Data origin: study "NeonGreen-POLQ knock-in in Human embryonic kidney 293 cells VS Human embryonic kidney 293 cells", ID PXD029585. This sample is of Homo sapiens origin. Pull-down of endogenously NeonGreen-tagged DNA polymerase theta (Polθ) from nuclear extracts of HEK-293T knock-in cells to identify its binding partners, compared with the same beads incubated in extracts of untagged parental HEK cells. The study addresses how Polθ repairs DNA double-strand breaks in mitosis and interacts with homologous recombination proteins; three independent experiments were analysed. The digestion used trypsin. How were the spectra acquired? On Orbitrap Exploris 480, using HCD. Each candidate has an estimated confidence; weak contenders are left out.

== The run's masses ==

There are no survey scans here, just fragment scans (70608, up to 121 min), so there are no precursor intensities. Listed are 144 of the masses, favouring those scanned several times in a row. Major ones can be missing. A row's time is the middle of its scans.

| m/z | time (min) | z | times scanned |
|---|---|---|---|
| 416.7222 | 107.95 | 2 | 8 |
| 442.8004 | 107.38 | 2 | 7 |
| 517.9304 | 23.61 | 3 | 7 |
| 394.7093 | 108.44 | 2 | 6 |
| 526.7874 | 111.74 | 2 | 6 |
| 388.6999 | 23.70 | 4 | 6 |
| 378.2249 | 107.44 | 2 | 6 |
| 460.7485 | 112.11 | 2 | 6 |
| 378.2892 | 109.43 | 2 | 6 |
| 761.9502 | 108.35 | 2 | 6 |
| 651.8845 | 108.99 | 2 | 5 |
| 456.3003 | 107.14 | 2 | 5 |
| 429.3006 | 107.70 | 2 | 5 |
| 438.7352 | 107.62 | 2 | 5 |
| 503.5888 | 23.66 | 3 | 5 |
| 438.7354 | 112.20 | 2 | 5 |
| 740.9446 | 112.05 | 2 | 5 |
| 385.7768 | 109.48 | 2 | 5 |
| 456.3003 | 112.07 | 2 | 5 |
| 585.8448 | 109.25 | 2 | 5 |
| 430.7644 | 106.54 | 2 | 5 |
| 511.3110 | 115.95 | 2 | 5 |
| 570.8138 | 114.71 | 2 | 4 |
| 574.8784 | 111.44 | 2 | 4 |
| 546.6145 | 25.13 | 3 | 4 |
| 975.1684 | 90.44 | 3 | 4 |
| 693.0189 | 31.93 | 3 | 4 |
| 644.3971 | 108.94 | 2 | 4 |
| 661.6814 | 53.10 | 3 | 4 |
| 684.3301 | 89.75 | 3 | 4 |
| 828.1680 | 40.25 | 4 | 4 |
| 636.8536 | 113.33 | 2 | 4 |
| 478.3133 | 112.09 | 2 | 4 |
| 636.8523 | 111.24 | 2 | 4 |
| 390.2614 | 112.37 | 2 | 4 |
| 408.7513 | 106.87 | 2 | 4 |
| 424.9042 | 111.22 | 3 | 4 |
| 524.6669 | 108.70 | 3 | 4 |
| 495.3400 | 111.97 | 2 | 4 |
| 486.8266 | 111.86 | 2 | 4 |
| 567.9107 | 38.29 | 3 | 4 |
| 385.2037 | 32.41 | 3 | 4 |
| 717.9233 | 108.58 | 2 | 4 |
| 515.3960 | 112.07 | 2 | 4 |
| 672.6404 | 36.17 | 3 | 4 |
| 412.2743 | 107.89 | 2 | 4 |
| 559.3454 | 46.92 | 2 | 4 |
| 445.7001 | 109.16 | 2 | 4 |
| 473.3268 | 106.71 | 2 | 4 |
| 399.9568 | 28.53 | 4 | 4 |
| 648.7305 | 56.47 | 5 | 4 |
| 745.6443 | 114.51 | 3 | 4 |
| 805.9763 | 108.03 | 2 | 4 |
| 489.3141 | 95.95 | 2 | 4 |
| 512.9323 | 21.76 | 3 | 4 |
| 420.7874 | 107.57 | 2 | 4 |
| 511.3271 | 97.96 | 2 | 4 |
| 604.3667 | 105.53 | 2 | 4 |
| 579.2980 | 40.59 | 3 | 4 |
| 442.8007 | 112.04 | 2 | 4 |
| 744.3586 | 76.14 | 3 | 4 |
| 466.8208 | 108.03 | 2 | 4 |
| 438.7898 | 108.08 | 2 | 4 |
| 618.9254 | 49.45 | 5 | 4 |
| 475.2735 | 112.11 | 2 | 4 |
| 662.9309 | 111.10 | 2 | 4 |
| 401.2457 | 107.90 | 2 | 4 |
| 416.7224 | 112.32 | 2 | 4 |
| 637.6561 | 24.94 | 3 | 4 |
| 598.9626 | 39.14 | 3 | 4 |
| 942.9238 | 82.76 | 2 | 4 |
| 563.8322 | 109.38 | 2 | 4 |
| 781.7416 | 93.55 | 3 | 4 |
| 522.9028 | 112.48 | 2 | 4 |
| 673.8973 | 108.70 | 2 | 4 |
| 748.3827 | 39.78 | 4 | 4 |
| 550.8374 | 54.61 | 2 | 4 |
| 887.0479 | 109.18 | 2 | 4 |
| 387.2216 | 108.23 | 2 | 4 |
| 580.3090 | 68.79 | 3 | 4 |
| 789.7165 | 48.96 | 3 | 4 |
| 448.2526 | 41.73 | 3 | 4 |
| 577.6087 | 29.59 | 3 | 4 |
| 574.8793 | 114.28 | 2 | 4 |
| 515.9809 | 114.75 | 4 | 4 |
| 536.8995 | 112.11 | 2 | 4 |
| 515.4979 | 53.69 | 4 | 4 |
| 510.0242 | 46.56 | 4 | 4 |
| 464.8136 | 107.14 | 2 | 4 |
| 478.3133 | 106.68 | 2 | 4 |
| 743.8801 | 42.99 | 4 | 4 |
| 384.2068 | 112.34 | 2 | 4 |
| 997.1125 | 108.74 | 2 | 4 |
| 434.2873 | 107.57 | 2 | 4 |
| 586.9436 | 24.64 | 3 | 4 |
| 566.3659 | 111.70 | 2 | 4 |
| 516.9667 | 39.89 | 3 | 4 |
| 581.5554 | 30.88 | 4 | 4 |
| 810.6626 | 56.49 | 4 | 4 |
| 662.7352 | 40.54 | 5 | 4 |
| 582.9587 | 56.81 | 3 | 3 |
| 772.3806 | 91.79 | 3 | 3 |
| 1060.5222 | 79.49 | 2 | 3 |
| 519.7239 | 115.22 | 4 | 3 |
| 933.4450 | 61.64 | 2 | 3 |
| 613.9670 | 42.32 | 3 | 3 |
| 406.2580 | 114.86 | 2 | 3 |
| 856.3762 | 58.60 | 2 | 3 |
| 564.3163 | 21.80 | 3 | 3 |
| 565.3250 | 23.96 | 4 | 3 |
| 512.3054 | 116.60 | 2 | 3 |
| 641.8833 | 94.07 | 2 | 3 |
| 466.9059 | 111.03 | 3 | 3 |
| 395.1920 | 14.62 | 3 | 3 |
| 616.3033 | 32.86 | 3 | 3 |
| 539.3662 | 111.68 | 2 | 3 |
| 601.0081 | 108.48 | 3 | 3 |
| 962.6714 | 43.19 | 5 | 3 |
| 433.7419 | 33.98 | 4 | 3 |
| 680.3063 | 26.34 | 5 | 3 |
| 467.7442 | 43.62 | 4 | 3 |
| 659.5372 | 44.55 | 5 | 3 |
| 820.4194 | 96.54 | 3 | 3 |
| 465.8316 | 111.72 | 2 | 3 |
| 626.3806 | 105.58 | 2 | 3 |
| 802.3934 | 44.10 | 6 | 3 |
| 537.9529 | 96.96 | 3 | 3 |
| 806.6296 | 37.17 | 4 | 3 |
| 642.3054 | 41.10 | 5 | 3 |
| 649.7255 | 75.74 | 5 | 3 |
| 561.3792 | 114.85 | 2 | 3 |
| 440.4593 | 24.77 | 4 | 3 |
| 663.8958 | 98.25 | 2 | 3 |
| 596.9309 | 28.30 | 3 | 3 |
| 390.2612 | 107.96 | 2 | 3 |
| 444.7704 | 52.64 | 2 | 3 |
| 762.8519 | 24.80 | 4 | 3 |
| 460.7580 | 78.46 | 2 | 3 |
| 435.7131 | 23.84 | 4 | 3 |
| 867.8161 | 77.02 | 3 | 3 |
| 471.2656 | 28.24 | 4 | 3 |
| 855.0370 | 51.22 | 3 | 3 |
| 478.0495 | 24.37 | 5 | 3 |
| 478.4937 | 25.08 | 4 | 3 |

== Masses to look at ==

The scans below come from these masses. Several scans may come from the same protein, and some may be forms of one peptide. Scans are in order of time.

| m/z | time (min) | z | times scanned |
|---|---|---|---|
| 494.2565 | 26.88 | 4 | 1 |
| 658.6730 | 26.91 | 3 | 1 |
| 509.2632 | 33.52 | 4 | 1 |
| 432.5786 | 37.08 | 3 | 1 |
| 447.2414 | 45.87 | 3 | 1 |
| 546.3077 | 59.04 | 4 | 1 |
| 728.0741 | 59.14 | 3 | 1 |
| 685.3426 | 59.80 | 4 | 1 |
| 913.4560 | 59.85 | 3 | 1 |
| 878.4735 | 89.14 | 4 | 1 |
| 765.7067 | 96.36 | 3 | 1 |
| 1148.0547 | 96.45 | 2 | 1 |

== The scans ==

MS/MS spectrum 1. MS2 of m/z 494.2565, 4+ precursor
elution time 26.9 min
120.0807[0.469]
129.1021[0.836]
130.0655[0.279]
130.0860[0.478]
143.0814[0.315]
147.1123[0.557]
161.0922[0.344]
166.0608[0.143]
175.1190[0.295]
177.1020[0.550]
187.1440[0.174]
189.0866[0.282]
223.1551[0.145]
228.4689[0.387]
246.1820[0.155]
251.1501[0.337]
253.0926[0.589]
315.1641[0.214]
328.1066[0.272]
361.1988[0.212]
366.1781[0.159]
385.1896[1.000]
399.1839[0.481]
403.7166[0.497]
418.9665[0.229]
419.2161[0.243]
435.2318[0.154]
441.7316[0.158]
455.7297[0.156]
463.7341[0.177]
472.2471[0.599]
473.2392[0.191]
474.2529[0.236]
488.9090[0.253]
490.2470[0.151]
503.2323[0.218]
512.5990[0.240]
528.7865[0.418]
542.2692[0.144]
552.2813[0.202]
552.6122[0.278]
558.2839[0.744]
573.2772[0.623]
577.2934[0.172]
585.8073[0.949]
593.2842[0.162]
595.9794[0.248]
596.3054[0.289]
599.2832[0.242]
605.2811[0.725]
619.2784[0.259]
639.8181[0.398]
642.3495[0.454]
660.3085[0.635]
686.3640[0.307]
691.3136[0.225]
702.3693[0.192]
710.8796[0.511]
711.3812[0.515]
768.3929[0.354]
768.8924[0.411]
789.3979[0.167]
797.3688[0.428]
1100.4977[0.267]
Ions assigned: 175.1190 is y1, 435.2318 is y3, 403.7166 is y7^2, 472.2471 is y8^2, 315.1641 is y8^3, 528.7865 is y9^2, 585.8073 is y10^2, 642.3495 is y11^2, 710.8796 is y12^2, 474.2529 is y12^3, 768.3929 is y13^2, 512.5990 is y13^3, 558.2839 is y14^3, 418.9665 is y14^4, 595.9794 is y15^3, 189.0866 is b2, 691.3136 is b6, 702.3693 is y6-NH3, 789.3979 is y7-NH3, 463.7341 is y8-NH3^2, 577.2934 is y10-NH3^2, 161.0922 is a2, 366.1781 is internal LHD, 503.2323 is internal LHDH, 419.2161 is y14^4 isotope, 711.3812 is y12^2 isotope, 768.8924 is y13^2 isotope
Proposed peptide: STLHDHLNLHSGARPYR, 99%
From: Zinc finger and BTB domain-containing protein 12 (ZBTB12, Q9Y330)
Probably mixed in: GFSRPDHLSCHVK/3 at m/z 494.91, with 147.1123 is y1, 246.1820 is y2, 573.2772 is y5, 660.3085 is b6, 686.3640 is y6, 797.3688 is b7, 1100.4977 is b10

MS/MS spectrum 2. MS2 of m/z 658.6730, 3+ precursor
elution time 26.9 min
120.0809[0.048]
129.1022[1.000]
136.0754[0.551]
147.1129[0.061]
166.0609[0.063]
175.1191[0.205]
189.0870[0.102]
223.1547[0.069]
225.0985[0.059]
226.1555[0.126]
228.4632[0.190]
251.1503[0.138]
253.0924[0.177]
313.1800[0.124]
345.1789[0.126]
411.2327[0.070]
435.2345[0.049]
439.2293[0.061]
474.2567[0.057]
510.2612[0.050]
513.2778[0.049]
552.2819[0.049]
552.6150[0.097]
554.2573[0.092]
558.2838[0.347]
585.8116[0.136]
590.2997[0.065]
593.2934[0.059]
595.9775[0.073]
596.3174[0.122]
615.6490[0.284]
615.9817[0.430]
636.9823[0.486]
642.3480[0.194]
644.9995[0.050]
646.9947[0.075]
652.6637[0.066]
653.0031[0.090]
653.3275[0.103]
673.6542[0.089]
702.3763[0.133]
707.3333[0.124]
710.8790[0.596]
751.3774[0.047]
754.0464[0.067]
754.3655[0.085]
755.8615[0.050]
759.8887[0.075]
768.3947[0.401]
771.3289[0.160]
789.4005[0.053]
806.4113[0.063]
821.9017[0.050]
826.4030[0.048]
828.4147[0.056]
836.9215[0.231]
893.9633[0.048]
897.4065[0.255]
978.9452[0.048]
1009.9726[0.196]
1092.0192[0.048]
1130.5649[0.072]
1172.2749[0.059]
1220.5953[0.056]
The same neutral mass as scan 1, in a different charge state and at about the same time. Shared peaks include that scan's y1, y3, y10^2, y11^2, y12^2, y13^2, y14^3 and y15^3.
Ions assigned: 175.1191 is y1, 435.2345 is y3, 585.8116 is y10^2, 642.3480 is y11^2, 710.8790 is y12^2, 768.3947 is y13^2, 836.9215 is y14^2, 558.2838 is y14^3, 595.9775 is y15^3, 189.0870 is b2, 439.2293 is b4, 554.2573 is b5, 702.3763 is y6-NH3, 789.4005 is y7-NH3, 759.8887 is y13-NH3^2, 828.4147 is y14-NH3^2, 411.2327 is a4, 652.6637 is precursor-H2O^3, 653.0031 is precursor-NH3^3, 136.0754 is imm. Y, 596.3174 is y15^3 isotope
Proposed peptide: STLHDHLNLHSGARPYR, 99%
From: Zinc finger and BTB domain-containing protein 12 (ZBTB12, Q9Y330)

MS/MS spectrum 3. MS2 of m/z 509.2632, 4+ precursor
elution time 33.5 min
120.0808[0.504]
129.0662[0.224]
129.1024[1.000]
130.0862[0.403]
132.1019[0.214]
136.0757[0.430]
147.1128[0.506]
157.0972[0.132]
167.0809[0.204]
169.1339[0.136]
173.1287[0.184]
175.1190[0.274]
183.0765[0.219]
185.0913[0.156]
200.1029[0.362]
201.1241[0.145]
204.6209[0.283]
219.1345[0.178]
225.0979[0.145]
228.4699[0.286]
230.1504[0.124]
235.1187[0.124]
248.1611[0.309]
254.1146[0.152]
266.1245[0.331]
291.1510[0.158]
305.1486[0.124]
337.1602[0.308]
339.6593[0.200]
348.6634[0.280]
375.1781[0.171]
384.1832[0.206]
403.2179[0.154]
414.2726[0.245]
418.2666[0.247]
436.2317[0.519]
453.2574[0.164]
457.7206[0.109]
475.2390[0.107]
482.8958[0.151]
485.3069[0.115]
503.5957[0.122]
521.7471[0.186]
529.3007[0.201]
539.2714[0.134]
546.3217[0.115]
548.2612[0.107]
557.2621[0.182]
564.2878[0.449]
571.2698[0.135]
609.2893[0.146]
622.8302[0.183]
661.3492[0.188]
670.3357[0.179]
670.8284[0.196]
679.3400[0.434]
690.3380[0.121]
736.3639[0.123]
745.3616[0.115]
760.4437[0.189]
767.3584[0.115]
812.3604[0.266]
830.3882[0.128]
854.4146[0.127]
Ions assigned: 147.1128 is y1, 248.1611 is y2, 418.2666 is y4, 546.3217 is y5, 661.3492 is y6, 679.3400 is y12^2, 266.1245 is b2, 337.1602 is b3, 436.2317 is b4, 564.2878 is b5, 622.8302 is b11^2, 129.1024 is y1-H2O, 130.0862 is y1-NH3, 230.1504 is y2-H2O, 201.1241 is y4-NH3^2, 529.3007 is y5-NH3, 670.3357 is y12-H2O^2, 670.8284 is y12-NH3^2
Proposed peptide: HQAVQLPREGQEDQGLTK, 99%
From: Polypyrimidine tract-binding protein 3 (PTBP3, O95758)

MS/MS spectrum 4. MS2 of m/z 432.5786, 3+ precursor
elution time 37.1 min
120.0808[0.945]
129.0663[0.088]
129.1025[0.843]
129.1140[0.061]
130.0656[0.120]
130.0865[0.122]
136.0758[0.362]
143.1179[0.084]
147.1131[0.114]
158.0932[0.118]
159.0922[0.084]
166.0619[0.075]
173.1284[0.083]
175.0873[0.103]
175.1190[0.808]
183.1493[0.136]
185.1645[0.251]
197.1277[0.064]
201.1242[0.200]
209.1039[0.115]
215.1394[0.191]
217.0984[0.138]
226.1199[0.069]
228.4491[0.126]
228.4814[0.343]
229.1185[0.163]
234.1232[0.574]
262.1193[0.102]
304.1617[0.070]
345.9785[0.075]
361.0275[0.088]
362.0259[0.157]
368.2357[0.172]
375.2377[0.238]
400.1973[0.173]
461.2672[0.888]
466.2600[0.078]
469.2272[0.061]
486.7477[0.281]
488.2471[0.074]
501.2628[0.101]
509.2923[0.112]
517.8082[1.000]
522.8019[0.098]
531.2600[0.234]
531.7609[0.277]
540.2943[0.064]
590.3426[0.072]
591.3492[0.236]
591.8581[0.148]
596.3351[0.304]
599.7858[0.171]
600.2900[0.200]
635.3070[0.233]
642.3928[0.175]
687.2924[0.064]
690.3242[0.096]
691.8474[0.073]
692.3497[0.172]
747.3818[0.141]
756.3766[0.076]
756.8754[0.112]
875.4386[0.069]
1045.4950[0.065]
Ions assigned: 175.1190 is y1, 368.2357 is y5^2, 461.2672 is y7^2, 517.8082 is y8^2, 591.3492 is y9^2, 262.1193 is b2, 158.0932 is y1-NH3, 590.3426 is y4-NH3, 509.2923 is y8-NH3^2, 234.1232 is a2, 120.0808 is imm. F, 129.1140 is imm. R, 136.0758 is imm. Y
Proposed peptide: NFLGEKYIRR, 85%
From: Large ribosomal subunit protein uL6 (RPL9, P32969)

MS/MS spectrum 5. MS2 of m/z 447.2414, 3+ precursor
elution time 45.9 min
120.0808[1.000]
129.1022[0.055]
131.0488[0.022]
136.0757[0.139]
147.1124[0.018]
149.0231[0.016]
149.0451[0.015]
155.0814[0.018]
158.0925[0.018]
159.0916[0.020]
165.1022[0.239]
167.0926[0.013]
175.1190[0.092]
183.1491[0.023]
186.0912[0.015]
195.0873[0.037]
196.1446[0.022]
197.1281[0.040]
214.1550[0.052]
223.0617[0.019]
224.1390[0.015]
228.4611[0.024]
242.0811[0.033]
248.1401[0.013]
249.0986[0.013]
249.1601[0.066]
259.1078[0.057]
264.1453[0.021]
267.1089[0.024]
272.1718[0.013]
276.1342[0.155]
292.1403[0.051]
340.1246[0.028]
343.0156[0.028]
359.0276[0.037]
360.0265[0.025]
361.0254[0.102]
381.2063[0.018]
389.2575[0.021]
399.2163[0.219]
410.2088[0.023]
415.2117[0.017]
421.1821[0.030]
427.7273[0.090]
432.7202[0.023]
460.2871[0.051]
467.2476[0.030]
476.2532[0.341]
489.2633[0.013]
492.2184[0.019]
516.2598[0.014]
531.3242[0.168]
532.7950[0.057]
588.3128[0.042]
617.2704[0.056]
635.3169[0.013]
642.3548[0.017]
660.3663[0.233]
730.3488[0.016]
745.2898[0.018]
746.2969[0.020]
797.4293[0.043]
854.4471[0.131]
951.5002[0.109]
Ions assigned: 175.1190 is y1, 460.2871 is y4, 531.3242 is y5, 660.3663 is y6, 797.4293 is y7, 399.2163 is y7^2, 854.4471 is y8, 427.7273 is y8^2, 951.5002 is y9, 476.2532 is y9^2, 532.7950 is y10^2, 276.1342 is b2, 158.0925 is y1-NH3, 642.3548 is y6-H2O, 467.2476 is y9-H2O^2, 588.3128 is y11-NH3^2, 259.1078 is b2-NH3, 248.1401 is a2, 155.0814 is internal PG, 167.0926 is internal GH-CO, 195.0873 is internal GH, 249.0986 is internal HE-H2O, 267.1089 is internal HE, 292.1403 is internal PGH, 421.1821 is internal PGHE, 492.2184 is internal PGHEA, 120.0808 is imm. F
Proposed peptide: FQLPGHEAATLR, 99%
From: Zinc finger and BTB domain-containing protein 12 (ZBTB12, Q9Y330)

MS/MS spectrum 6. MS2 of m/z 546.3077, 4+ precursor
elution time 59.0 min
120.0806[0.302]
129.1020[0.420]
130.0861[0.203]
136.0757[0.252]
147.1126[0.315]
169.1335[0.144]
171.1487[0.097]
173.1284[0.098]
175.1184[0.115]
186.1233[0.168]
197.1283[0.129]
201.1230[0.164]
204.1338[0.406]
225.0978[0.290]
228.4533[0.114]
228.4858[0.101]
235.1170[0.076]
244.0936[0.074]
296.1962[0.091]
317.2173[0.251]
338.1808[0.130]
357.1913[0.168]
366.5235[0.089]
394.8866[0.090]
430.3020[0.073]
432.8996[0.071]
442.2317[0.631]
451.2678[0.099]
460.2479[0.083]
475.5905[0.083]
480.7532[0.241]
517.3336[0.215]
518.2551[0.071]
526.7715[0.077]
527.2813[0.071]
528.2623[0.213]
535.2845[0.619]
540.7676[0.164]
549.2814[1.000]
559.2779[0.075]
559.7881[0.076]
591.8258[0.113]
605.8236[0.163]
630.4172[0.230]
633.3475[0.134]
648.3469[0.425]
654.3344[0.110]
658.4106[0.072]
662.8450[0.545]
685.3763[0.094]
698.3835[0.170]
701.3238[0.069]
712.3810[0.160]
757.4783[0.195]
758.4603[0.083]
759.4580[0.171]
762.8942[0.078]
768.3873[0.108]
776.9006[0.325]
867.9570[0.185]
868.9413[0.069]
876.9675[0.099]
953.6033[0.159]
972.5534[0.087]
Ions assigned: 147.1126 is y1, 204.1338 is y2, 317.2173 is y3, 430.3020 is y4, 517.3336 is y5, 630.4172 is y6, 759.4580 is y7, 480.7532 is b8^2, 549.2814 is b9^2, 366.5235 is b9^3, 605.8236 is b10^2, 662.8450 is b11^2, 442.2317 is b11^3, 712.3810 is b12^2, 776.9006 is b13^2, 129.1020 is y1-H2O, 130.0861 is y1-NH3, 186.1233 is y2-H2O, 540.7676 is b9-NH3^2, 654.3344 is b11-NH3^2, 768.3873 is b13-NH3^2, 867.9570 is b15-H2O^2, 173.1284 is internal LS-CO, 201.1230 is internal LS, 120.0806 is imm. F
Proposed peptide: GTLRRDFNHINVELSLLGK, 99%
From: Large ribosomal subunit protein uL6 (RPL9, P32969)
Probably mixed in: SHILPHPVVVADLLK/3 at m/z 546.66, with 225.0978 is b2, 338.1808 is b3, 451.2678 is b4, 658.4106 is y6, 685.3763 is b6, 757.4783 is y7, 953.6033 is y9

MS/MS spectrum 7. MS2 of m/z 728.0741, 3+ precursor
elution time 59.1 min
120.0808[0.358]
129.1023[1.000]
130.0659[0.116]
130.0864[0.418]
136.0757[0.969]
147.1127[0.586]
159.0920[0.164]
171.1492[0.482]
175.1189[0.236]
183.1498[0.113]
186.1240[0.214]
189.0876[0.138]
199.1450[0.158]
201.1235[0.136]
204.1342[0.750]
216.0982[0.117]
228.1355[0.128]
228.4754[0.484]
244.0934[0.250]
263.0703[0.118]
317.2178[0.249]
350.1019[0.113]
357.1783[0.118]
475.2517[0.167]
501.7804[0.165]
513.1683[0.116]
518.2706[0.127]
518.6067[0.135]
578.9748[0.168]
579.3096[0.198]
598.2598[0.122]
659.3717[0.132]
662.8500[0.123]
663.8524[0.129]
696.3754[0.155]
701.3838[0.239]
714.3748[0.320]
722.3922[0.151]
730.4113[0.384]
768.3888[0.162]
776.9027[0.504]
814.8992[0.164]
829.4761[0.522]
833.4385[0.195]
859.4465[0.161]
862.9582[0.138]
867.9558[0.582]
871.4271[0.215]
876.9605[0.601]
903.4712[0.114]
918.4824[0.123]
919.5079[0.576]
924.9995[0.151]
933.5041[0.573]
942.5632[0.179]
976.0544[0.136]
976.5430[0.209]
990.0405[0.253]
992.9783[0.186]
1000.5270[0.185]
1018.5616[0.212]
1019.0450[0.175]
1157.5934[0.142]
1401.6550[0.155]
Same neutral mass as scan 6, at another charge and at about the same time. Recurring here: that scan's b11^2, b13^2, y1, y2 and y3.
Ions assigned: 147.1127 is y1, 204.1342 is y2, 317.2178 is y3, 662.8500 is b11^2, 776.9027 is b13^2, 833.4385 is b14^2, 876.9605 is b15^2, 933.5041 is b16^2, 990.0405 is b17^2, 1018.5616 is b18^2, 129.1023 is y1-H2O, 130.0864 is y1-NH3, 186.1240 is y2-H2O, 768.3888 is b13-NH3^2, 867.9558 is b15-H2O^2, 924.9995 is b16-NH3^2, 722.3922 is precursor-NH3^3, 120.0808 is imm. F
Proposed peptide: GTLRRDFNHINVELSLLGK, 90%
From: Large ribosomal subunit protein uL6 (RPL9, P32969)

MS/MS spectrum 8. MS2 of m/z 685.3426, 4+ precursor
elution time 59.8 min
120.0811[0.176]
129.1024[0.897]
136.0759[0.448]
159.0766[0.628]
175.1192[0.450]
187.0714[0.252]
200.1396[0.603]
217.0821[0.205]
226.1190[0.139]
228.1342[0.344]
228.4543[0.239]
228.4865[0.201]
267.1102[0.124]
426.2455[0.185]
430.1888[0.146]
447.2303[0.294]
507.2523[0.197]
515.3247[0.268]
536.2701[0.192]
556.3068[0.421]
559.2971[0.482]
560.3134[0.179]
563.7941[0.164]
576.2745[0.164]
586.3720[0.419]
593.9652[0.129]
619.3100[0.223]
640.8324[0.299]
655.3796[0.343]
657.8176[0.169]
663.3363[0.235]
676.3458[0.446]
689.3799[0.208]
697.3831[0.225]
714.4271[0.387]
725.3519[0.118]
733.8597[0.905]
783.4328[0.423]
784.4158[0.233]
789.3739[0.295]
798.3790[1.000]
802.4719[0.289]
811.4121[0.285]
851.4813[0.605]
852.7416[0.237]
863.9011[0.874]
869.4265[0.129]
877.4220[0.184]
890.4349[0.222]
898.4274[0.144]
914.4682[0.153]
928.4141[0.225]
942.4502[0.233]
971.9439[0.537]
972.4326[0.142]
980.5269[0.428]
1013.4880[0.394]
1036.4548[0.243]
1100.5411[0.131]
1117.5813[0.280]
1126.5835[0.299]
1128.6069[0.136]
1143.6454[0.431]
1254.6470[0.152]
Ions assigned: 175.1192 is y1, 447.2303 is y4, 560.3134 is y5, 697.3831 is y6, 811.4121 is y7, 942.4502 is y8, 1013.4880 is y9, 507.2523 is y9^2, 1126.5835 is y10, 563.7941 is y10^2, 1254.6470 is y11, 663.3363 is y12^2, 877.4220 is y16^2, 556.3068 is b5, 655.3796 is b6, 783.4328 is b7, 914.4682 is b8, 1100.5411 is b10, 619.3100 is y11-NH3^2, 733.8597 is b14-H2O^2, 798.3790 is b15-NH3^2, 890.4349 is b17-NH3^2
Proposed peptide: KENALVQMADANQAQLAMNHLSGQR, 99%
From: Polypyrimidine tract-binding protein 3 (PTBP3, O95758)

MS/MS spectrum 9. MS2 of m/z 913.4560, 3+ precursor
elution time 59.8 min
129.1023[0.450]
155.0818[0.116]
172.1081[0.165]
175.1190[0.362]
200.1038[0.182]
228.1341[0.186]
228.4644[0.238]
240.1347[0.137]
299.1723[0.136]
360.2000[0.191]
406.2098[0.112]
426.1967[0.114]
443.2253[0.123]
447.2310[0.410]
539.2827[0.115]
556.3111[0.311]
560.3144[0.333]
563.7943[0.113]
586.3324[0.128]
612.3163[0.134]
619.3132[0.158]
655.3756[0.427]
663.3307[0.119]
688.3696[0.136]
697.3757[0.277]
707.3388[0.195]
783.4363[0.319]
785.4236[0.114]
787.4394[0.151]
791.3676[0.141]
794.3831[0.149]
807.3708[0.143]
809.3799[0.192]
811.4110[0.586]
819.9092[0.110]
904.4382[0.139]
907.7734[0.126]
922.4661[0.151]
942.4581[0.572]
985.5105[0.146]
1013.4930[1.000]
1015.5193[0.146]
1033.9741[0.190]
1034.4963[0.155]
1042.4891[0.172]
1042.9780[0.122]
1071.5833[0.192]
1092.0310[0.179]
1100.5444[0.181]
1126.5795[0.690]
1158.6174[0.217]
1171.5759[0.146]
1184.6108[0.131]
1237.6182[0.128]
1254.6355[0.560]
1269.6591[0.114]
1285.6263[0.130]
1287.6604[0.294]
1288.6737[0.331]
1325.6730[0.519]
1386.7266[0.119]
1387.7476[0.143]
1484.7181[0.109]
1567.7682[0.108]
The same neutral mass as scan 8, at another charge and at about the same time. Recurring here: scan 8's y5, y6, y7, y8, y9, y10, y10^2 and y11.
Ions assigned: 175.1190 is y1, 360.2000 is y3, 447.2310 is y4, 560.3144 is y5, 697.3757 is y6, 811.4110 is y7, 406.2098 is y7^2, 942.4581 is y8, 1013.4930 is y9, 1126.5795 is y10, 563.7943 is y10^2, 1254.6355 is y11, 1325.6730 is y12, 1567.7682 is y14, 819.9092 is y15^2, 1042.4891 is y19^2, 1092.0310 is y20^2, 443.2253 is b4, 556.3111 is b5, 655.3756 is b6, 783.4363 is b7, 985.5105 is b9, 1100.5444 is b10, 1171.5759 is b11, 1285.6263 is b12, 707.3388 is b13^2, 1484.7181 is b14, 794.3831 is y7-NH3, 1237.6182 is y11-NH3, 619.3132 is y11-NH3^2, 904.4382 is y17-NH3^2, 1033.9741 is y19-NH3^2, 240.1347 is b2-H2O, 426.1967 is b4-NH3, 539.2827 is b5-NH3, 907.7734 is precursor-NH3^3, 172.1081 is internal QA-CO, 200.1038 is internal QA, 228.1341 is internal VQ, 299.1723 is internal NAL
Proposed peptide: KENALVQMADANQAQLAMNHLSGQR, 99%
From: Polypyrimidine tract-binding protein 3 (PTBP3, O95758)

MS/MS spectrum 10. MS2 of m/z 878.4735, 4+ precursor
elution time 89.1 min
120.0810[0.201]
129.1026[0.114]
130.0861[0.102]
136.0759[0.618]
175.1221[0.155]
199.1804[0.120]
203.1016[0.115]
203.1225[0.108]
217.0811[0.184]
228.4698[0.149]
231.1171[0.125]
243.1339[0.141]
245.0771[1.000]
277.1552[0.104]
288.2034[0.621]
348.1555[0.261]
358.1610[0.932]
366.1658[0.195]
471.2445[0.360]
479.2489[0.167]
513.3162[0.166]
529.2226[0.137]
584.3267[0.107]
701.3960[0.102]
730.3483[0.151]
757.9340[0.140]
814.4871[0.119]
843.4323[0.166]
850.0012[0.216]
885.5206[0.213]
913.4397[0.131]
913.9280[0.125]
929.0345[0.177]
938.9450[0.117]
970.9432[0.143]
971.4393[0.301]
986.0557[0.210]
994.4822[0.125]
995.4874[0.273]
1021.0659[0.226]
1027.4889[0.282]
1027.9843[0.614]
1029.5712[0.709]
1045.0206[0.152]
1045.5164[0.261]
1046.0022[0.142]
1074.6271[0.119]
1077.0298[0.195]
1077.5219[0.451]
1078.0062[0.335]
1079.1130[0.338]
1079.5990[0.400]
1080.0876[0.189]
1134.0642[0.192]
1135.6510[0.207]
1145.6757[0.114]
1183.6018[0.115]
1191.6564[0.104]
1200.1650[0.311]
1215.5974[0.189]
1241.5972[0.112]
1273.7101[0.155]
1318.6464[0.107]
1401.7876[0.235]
Ions assigned: 175.1221 is y1, 288.2034 is y2, 1074.6271 is y9, 1145.6757 is y10, 1273.7101 is y11, 1401.7876 is y12, 701.3960 is y12^2, 757.9340 is y13^2, 814.4871 is y14^2, 850.0012 is y15^2, 885.5206 is y16^2, 929.0345 is y17^2, 986.0557 is y18^2, 1029.5712 is y19^2, 1079.1130 is y20^2, 1135.6510 is y21^2, 1200.1650 is y22^2, 245.0771 is b2, 358.1610 is b3, 471.2445 is b4, 584.3267 is b5, 1241.5972 is b11, 513.3162 is y4-H2O, 1021.0659 is y19-NH3^2, 1191.6564 is y22-NH3^2, 217.0811 is a2, 203.1016 is internal TT, 243.1339 is internal EL
Proposed peptide: DELILEGNDIELVSNSAALIQQATTVKNKDIR, 99%
From: Large ribosomal subunit protein uL6 (RPL9, P32969)

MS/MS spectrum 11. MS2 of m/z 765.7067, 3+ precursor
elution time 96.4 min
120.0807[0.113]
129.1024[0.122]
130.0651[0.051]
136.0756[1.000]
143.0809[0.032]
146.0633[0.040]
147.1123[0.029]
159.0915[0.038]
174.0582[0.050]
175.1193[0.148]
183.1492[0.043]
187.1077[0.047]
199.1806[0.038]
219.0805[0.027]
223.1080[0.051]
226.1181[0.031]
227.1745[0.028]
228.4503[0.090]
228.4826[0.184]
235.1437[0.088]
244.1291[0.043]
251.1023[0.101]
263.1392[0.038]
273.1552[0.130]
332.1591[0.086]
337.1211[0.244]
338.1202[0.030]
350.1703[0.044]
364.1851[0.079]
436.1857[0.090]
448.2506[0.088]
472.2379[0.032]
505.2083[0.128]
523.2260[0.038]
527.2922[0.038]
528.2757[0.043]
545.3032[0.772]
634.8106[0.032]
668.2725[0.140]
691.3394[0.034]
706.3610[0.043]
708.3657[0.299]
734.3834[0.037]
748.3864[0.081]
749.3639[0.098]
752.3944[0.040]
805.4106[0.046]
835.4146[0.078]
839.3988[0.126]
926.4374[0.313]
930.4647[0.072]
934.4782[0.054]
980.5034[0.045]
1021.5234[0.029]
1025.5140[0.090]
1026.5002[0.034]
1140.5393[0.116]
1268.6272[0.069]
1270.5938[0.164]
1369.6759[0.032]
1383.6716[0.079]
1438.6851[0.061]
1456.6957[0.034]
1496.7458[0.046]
Ions assigned: 175.1193 is y1, 448.2506 is y4, 545.3032 is y5, 273.1552 is y5^2, 708.3657 is y6, 839.3988 is y7, 926.4374 is y8, 1025.5140 is y9, 1140.5393 is y10, 1268.6272 is y11, 634.8106 is y11^2, 1383.6716 is y12, 1496.7458 is y13, 805.4106 is y14^2, 930.4647 is y16^2, 174.0582 is b1, 337.1211 is b2, 436.1857 is b3, 523.2260 is b4, 1270.5938 is b10, 1369.6759 is b11, 1456.6957 is b12, 527.2922 is y5-H2O, 528.2757 is y5-NH3, 691.3394 is y6-NH3, 505.2083 is b4-H2O, 668.2725 is b5-H2O, 1438.6851 is b12-H2O, 146.0633 is a1, 187.1077 is internal VS, 199.1806 is internal LL-CO, 219.0805 is internal SM, 223.1080 is internal SY-CO, 227.1745 is internal LL, 235.1437 is internal YV-CO, 244.1291 is internal DK, 251.1023 is internal SY, 263.1392 is internal YV, 332.1591 is internal YVS-H2O, 350.1703 is internal YVS, 364.1851 is internal SYL, 472.2379 is internal LDKD, 136.0756 is imm. Y
Proposed peptide: [+42.0106]-MYVSYLLDKDVSMYPSSVR, 99%
From: Homeobox protein CDX-2 (CDX2, Q99626)

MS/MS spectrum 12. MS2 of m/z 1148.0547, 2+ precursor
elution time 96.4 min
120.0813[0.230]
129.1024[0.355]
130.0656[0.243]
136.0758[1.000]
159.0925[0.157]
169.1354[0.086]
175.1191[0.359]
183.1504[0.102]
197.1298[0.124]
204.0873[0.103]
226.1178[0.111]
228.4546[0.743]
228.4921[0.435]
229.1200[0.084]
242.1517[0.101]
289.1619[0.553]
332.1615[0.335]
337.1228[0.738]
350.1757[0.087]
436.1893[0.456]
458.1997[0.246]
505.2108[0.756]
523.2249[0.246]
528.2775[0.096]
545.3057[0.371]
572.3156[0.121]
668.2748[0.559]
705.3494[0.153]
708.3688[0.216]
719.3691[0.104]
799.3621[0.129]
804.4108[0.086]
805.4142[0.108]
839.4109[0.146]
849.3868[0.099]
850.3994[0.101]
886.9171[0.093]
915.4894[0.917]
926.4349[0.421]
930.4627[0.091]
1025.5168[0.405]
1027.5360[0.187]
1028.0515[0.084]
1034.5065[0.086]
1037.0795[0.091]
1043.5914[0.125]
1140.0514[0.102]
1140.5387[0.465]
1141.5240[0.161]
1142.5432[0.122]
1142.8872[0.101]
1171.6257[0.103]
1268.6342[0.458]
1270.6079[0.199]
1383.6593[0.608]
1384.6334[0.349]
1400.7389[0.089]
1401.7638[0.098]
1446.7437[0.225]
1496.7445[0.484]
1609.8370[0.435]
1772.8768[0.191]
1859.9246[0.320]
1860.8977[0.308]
Same neutral mass as scan 11, in a different charge state and at about the same time. Recurring here: scan 11's y8, y9, y10, y11, y12, y13, y14^2 and y16^2.
Ions assigned: 175.1191 is y1, 545.3057 is y5, 708.3688 is y6, 839.4109 is y7, 926.4349 is y8, 1025.5168 is y9, 1140.5387 is y10, 1268.6342 is y11, 1383.6593 is y12, 1496.7445 is y13, 1609.8370 is y14, 805.4142 is y14^2, 1772.8768 is y15, 1859.9246 is y16, 930.4627 is y16^2, 337.1228 is b2, 436.1893 is b3, 523.2249 is b4, 799.3621 is b6, 1270.6079 is b10, 528.2775 is y5-NH3, 505.2108 is b4-H2O, 668.2748 is b5-H2O, 229.1200 is internal LD, 136.0758 is imm. Y
Proposed peptide: [+42.0106]-MYVSYLLDKDVSMYPSSVR, 99%
From: Homeobox protein CDX-2 (CDX2, Q99626)
Probably mixed in: RGEDLFMCMDIQLVEALCGFQKPISTLDNR/3 at m/z 1148.23, with 289.1619 is y2, 458.1997 is b4, 705.3494 is y6, 915.4894 is y8, 1043.5914 is y9

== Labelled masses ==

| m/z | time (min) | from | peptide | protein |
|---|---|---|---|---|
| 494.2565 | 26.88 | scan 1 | STLHDHLNLHSGARPYR | ZBTB12 |
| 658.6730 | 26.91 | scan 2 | STLHDHLNLHSGARPYR | ZBTB12 |
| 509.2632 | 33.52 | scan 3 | HQAVQLPREGQEDQGLTK | PTBP3 |
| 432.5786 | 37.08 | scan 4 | NFLGEKYIRR | RPL9 |
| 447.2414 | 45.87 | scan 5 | FQLPGHEAATLR | ZBTB12 |
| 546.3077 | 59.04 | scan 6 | GTLRRDFNHINVELSLLGK | RPL9 |
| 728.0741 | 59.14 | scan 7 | GTLRRDFNHINVELSLLGK | RPL9 |
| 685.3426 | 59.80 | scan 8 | KENALVQMADANQAQLAMNHLSGQR | PTBP3 |
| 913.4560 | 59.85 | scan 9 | KENALVQMADANQAQLAMNHLSGQR | PTBP3 |
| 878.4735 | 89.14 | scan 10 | DELILEGNDIELVSNSAALIQQATTVKNKDIR | RPL9 |
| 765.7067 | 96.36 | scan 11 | [+42.0106]-MYVSYLLDKDVSMYPSSVR | CDX2 |
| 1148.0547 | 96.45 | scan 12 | [+42.0106]-MYVSYLLDKDVSMYPSSVR | CDX2 |

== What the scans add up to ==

- Scans 1, 2 and 5: 2 peptides of Zinc finger and BTB domain-containing protein 12 (ZBTB12, Q9Y330). These scans cover residues 10-21 and 400-416 of its 459 residues.
- Scans 3, 8 and 9: 2 peptides of Polypyrimidine tract-binding protein 3 (PTBP3, O95758). These scans cover residues 395-419 and 432-449 of its 552 residues.
- Scans 4, 6, 7 and 10: 3 peptides of Large ribosomal subunit protein uL6 (RPL9, P32969). These scans cover residues 32-50, 116-125 and 142-173 of its 192 residues.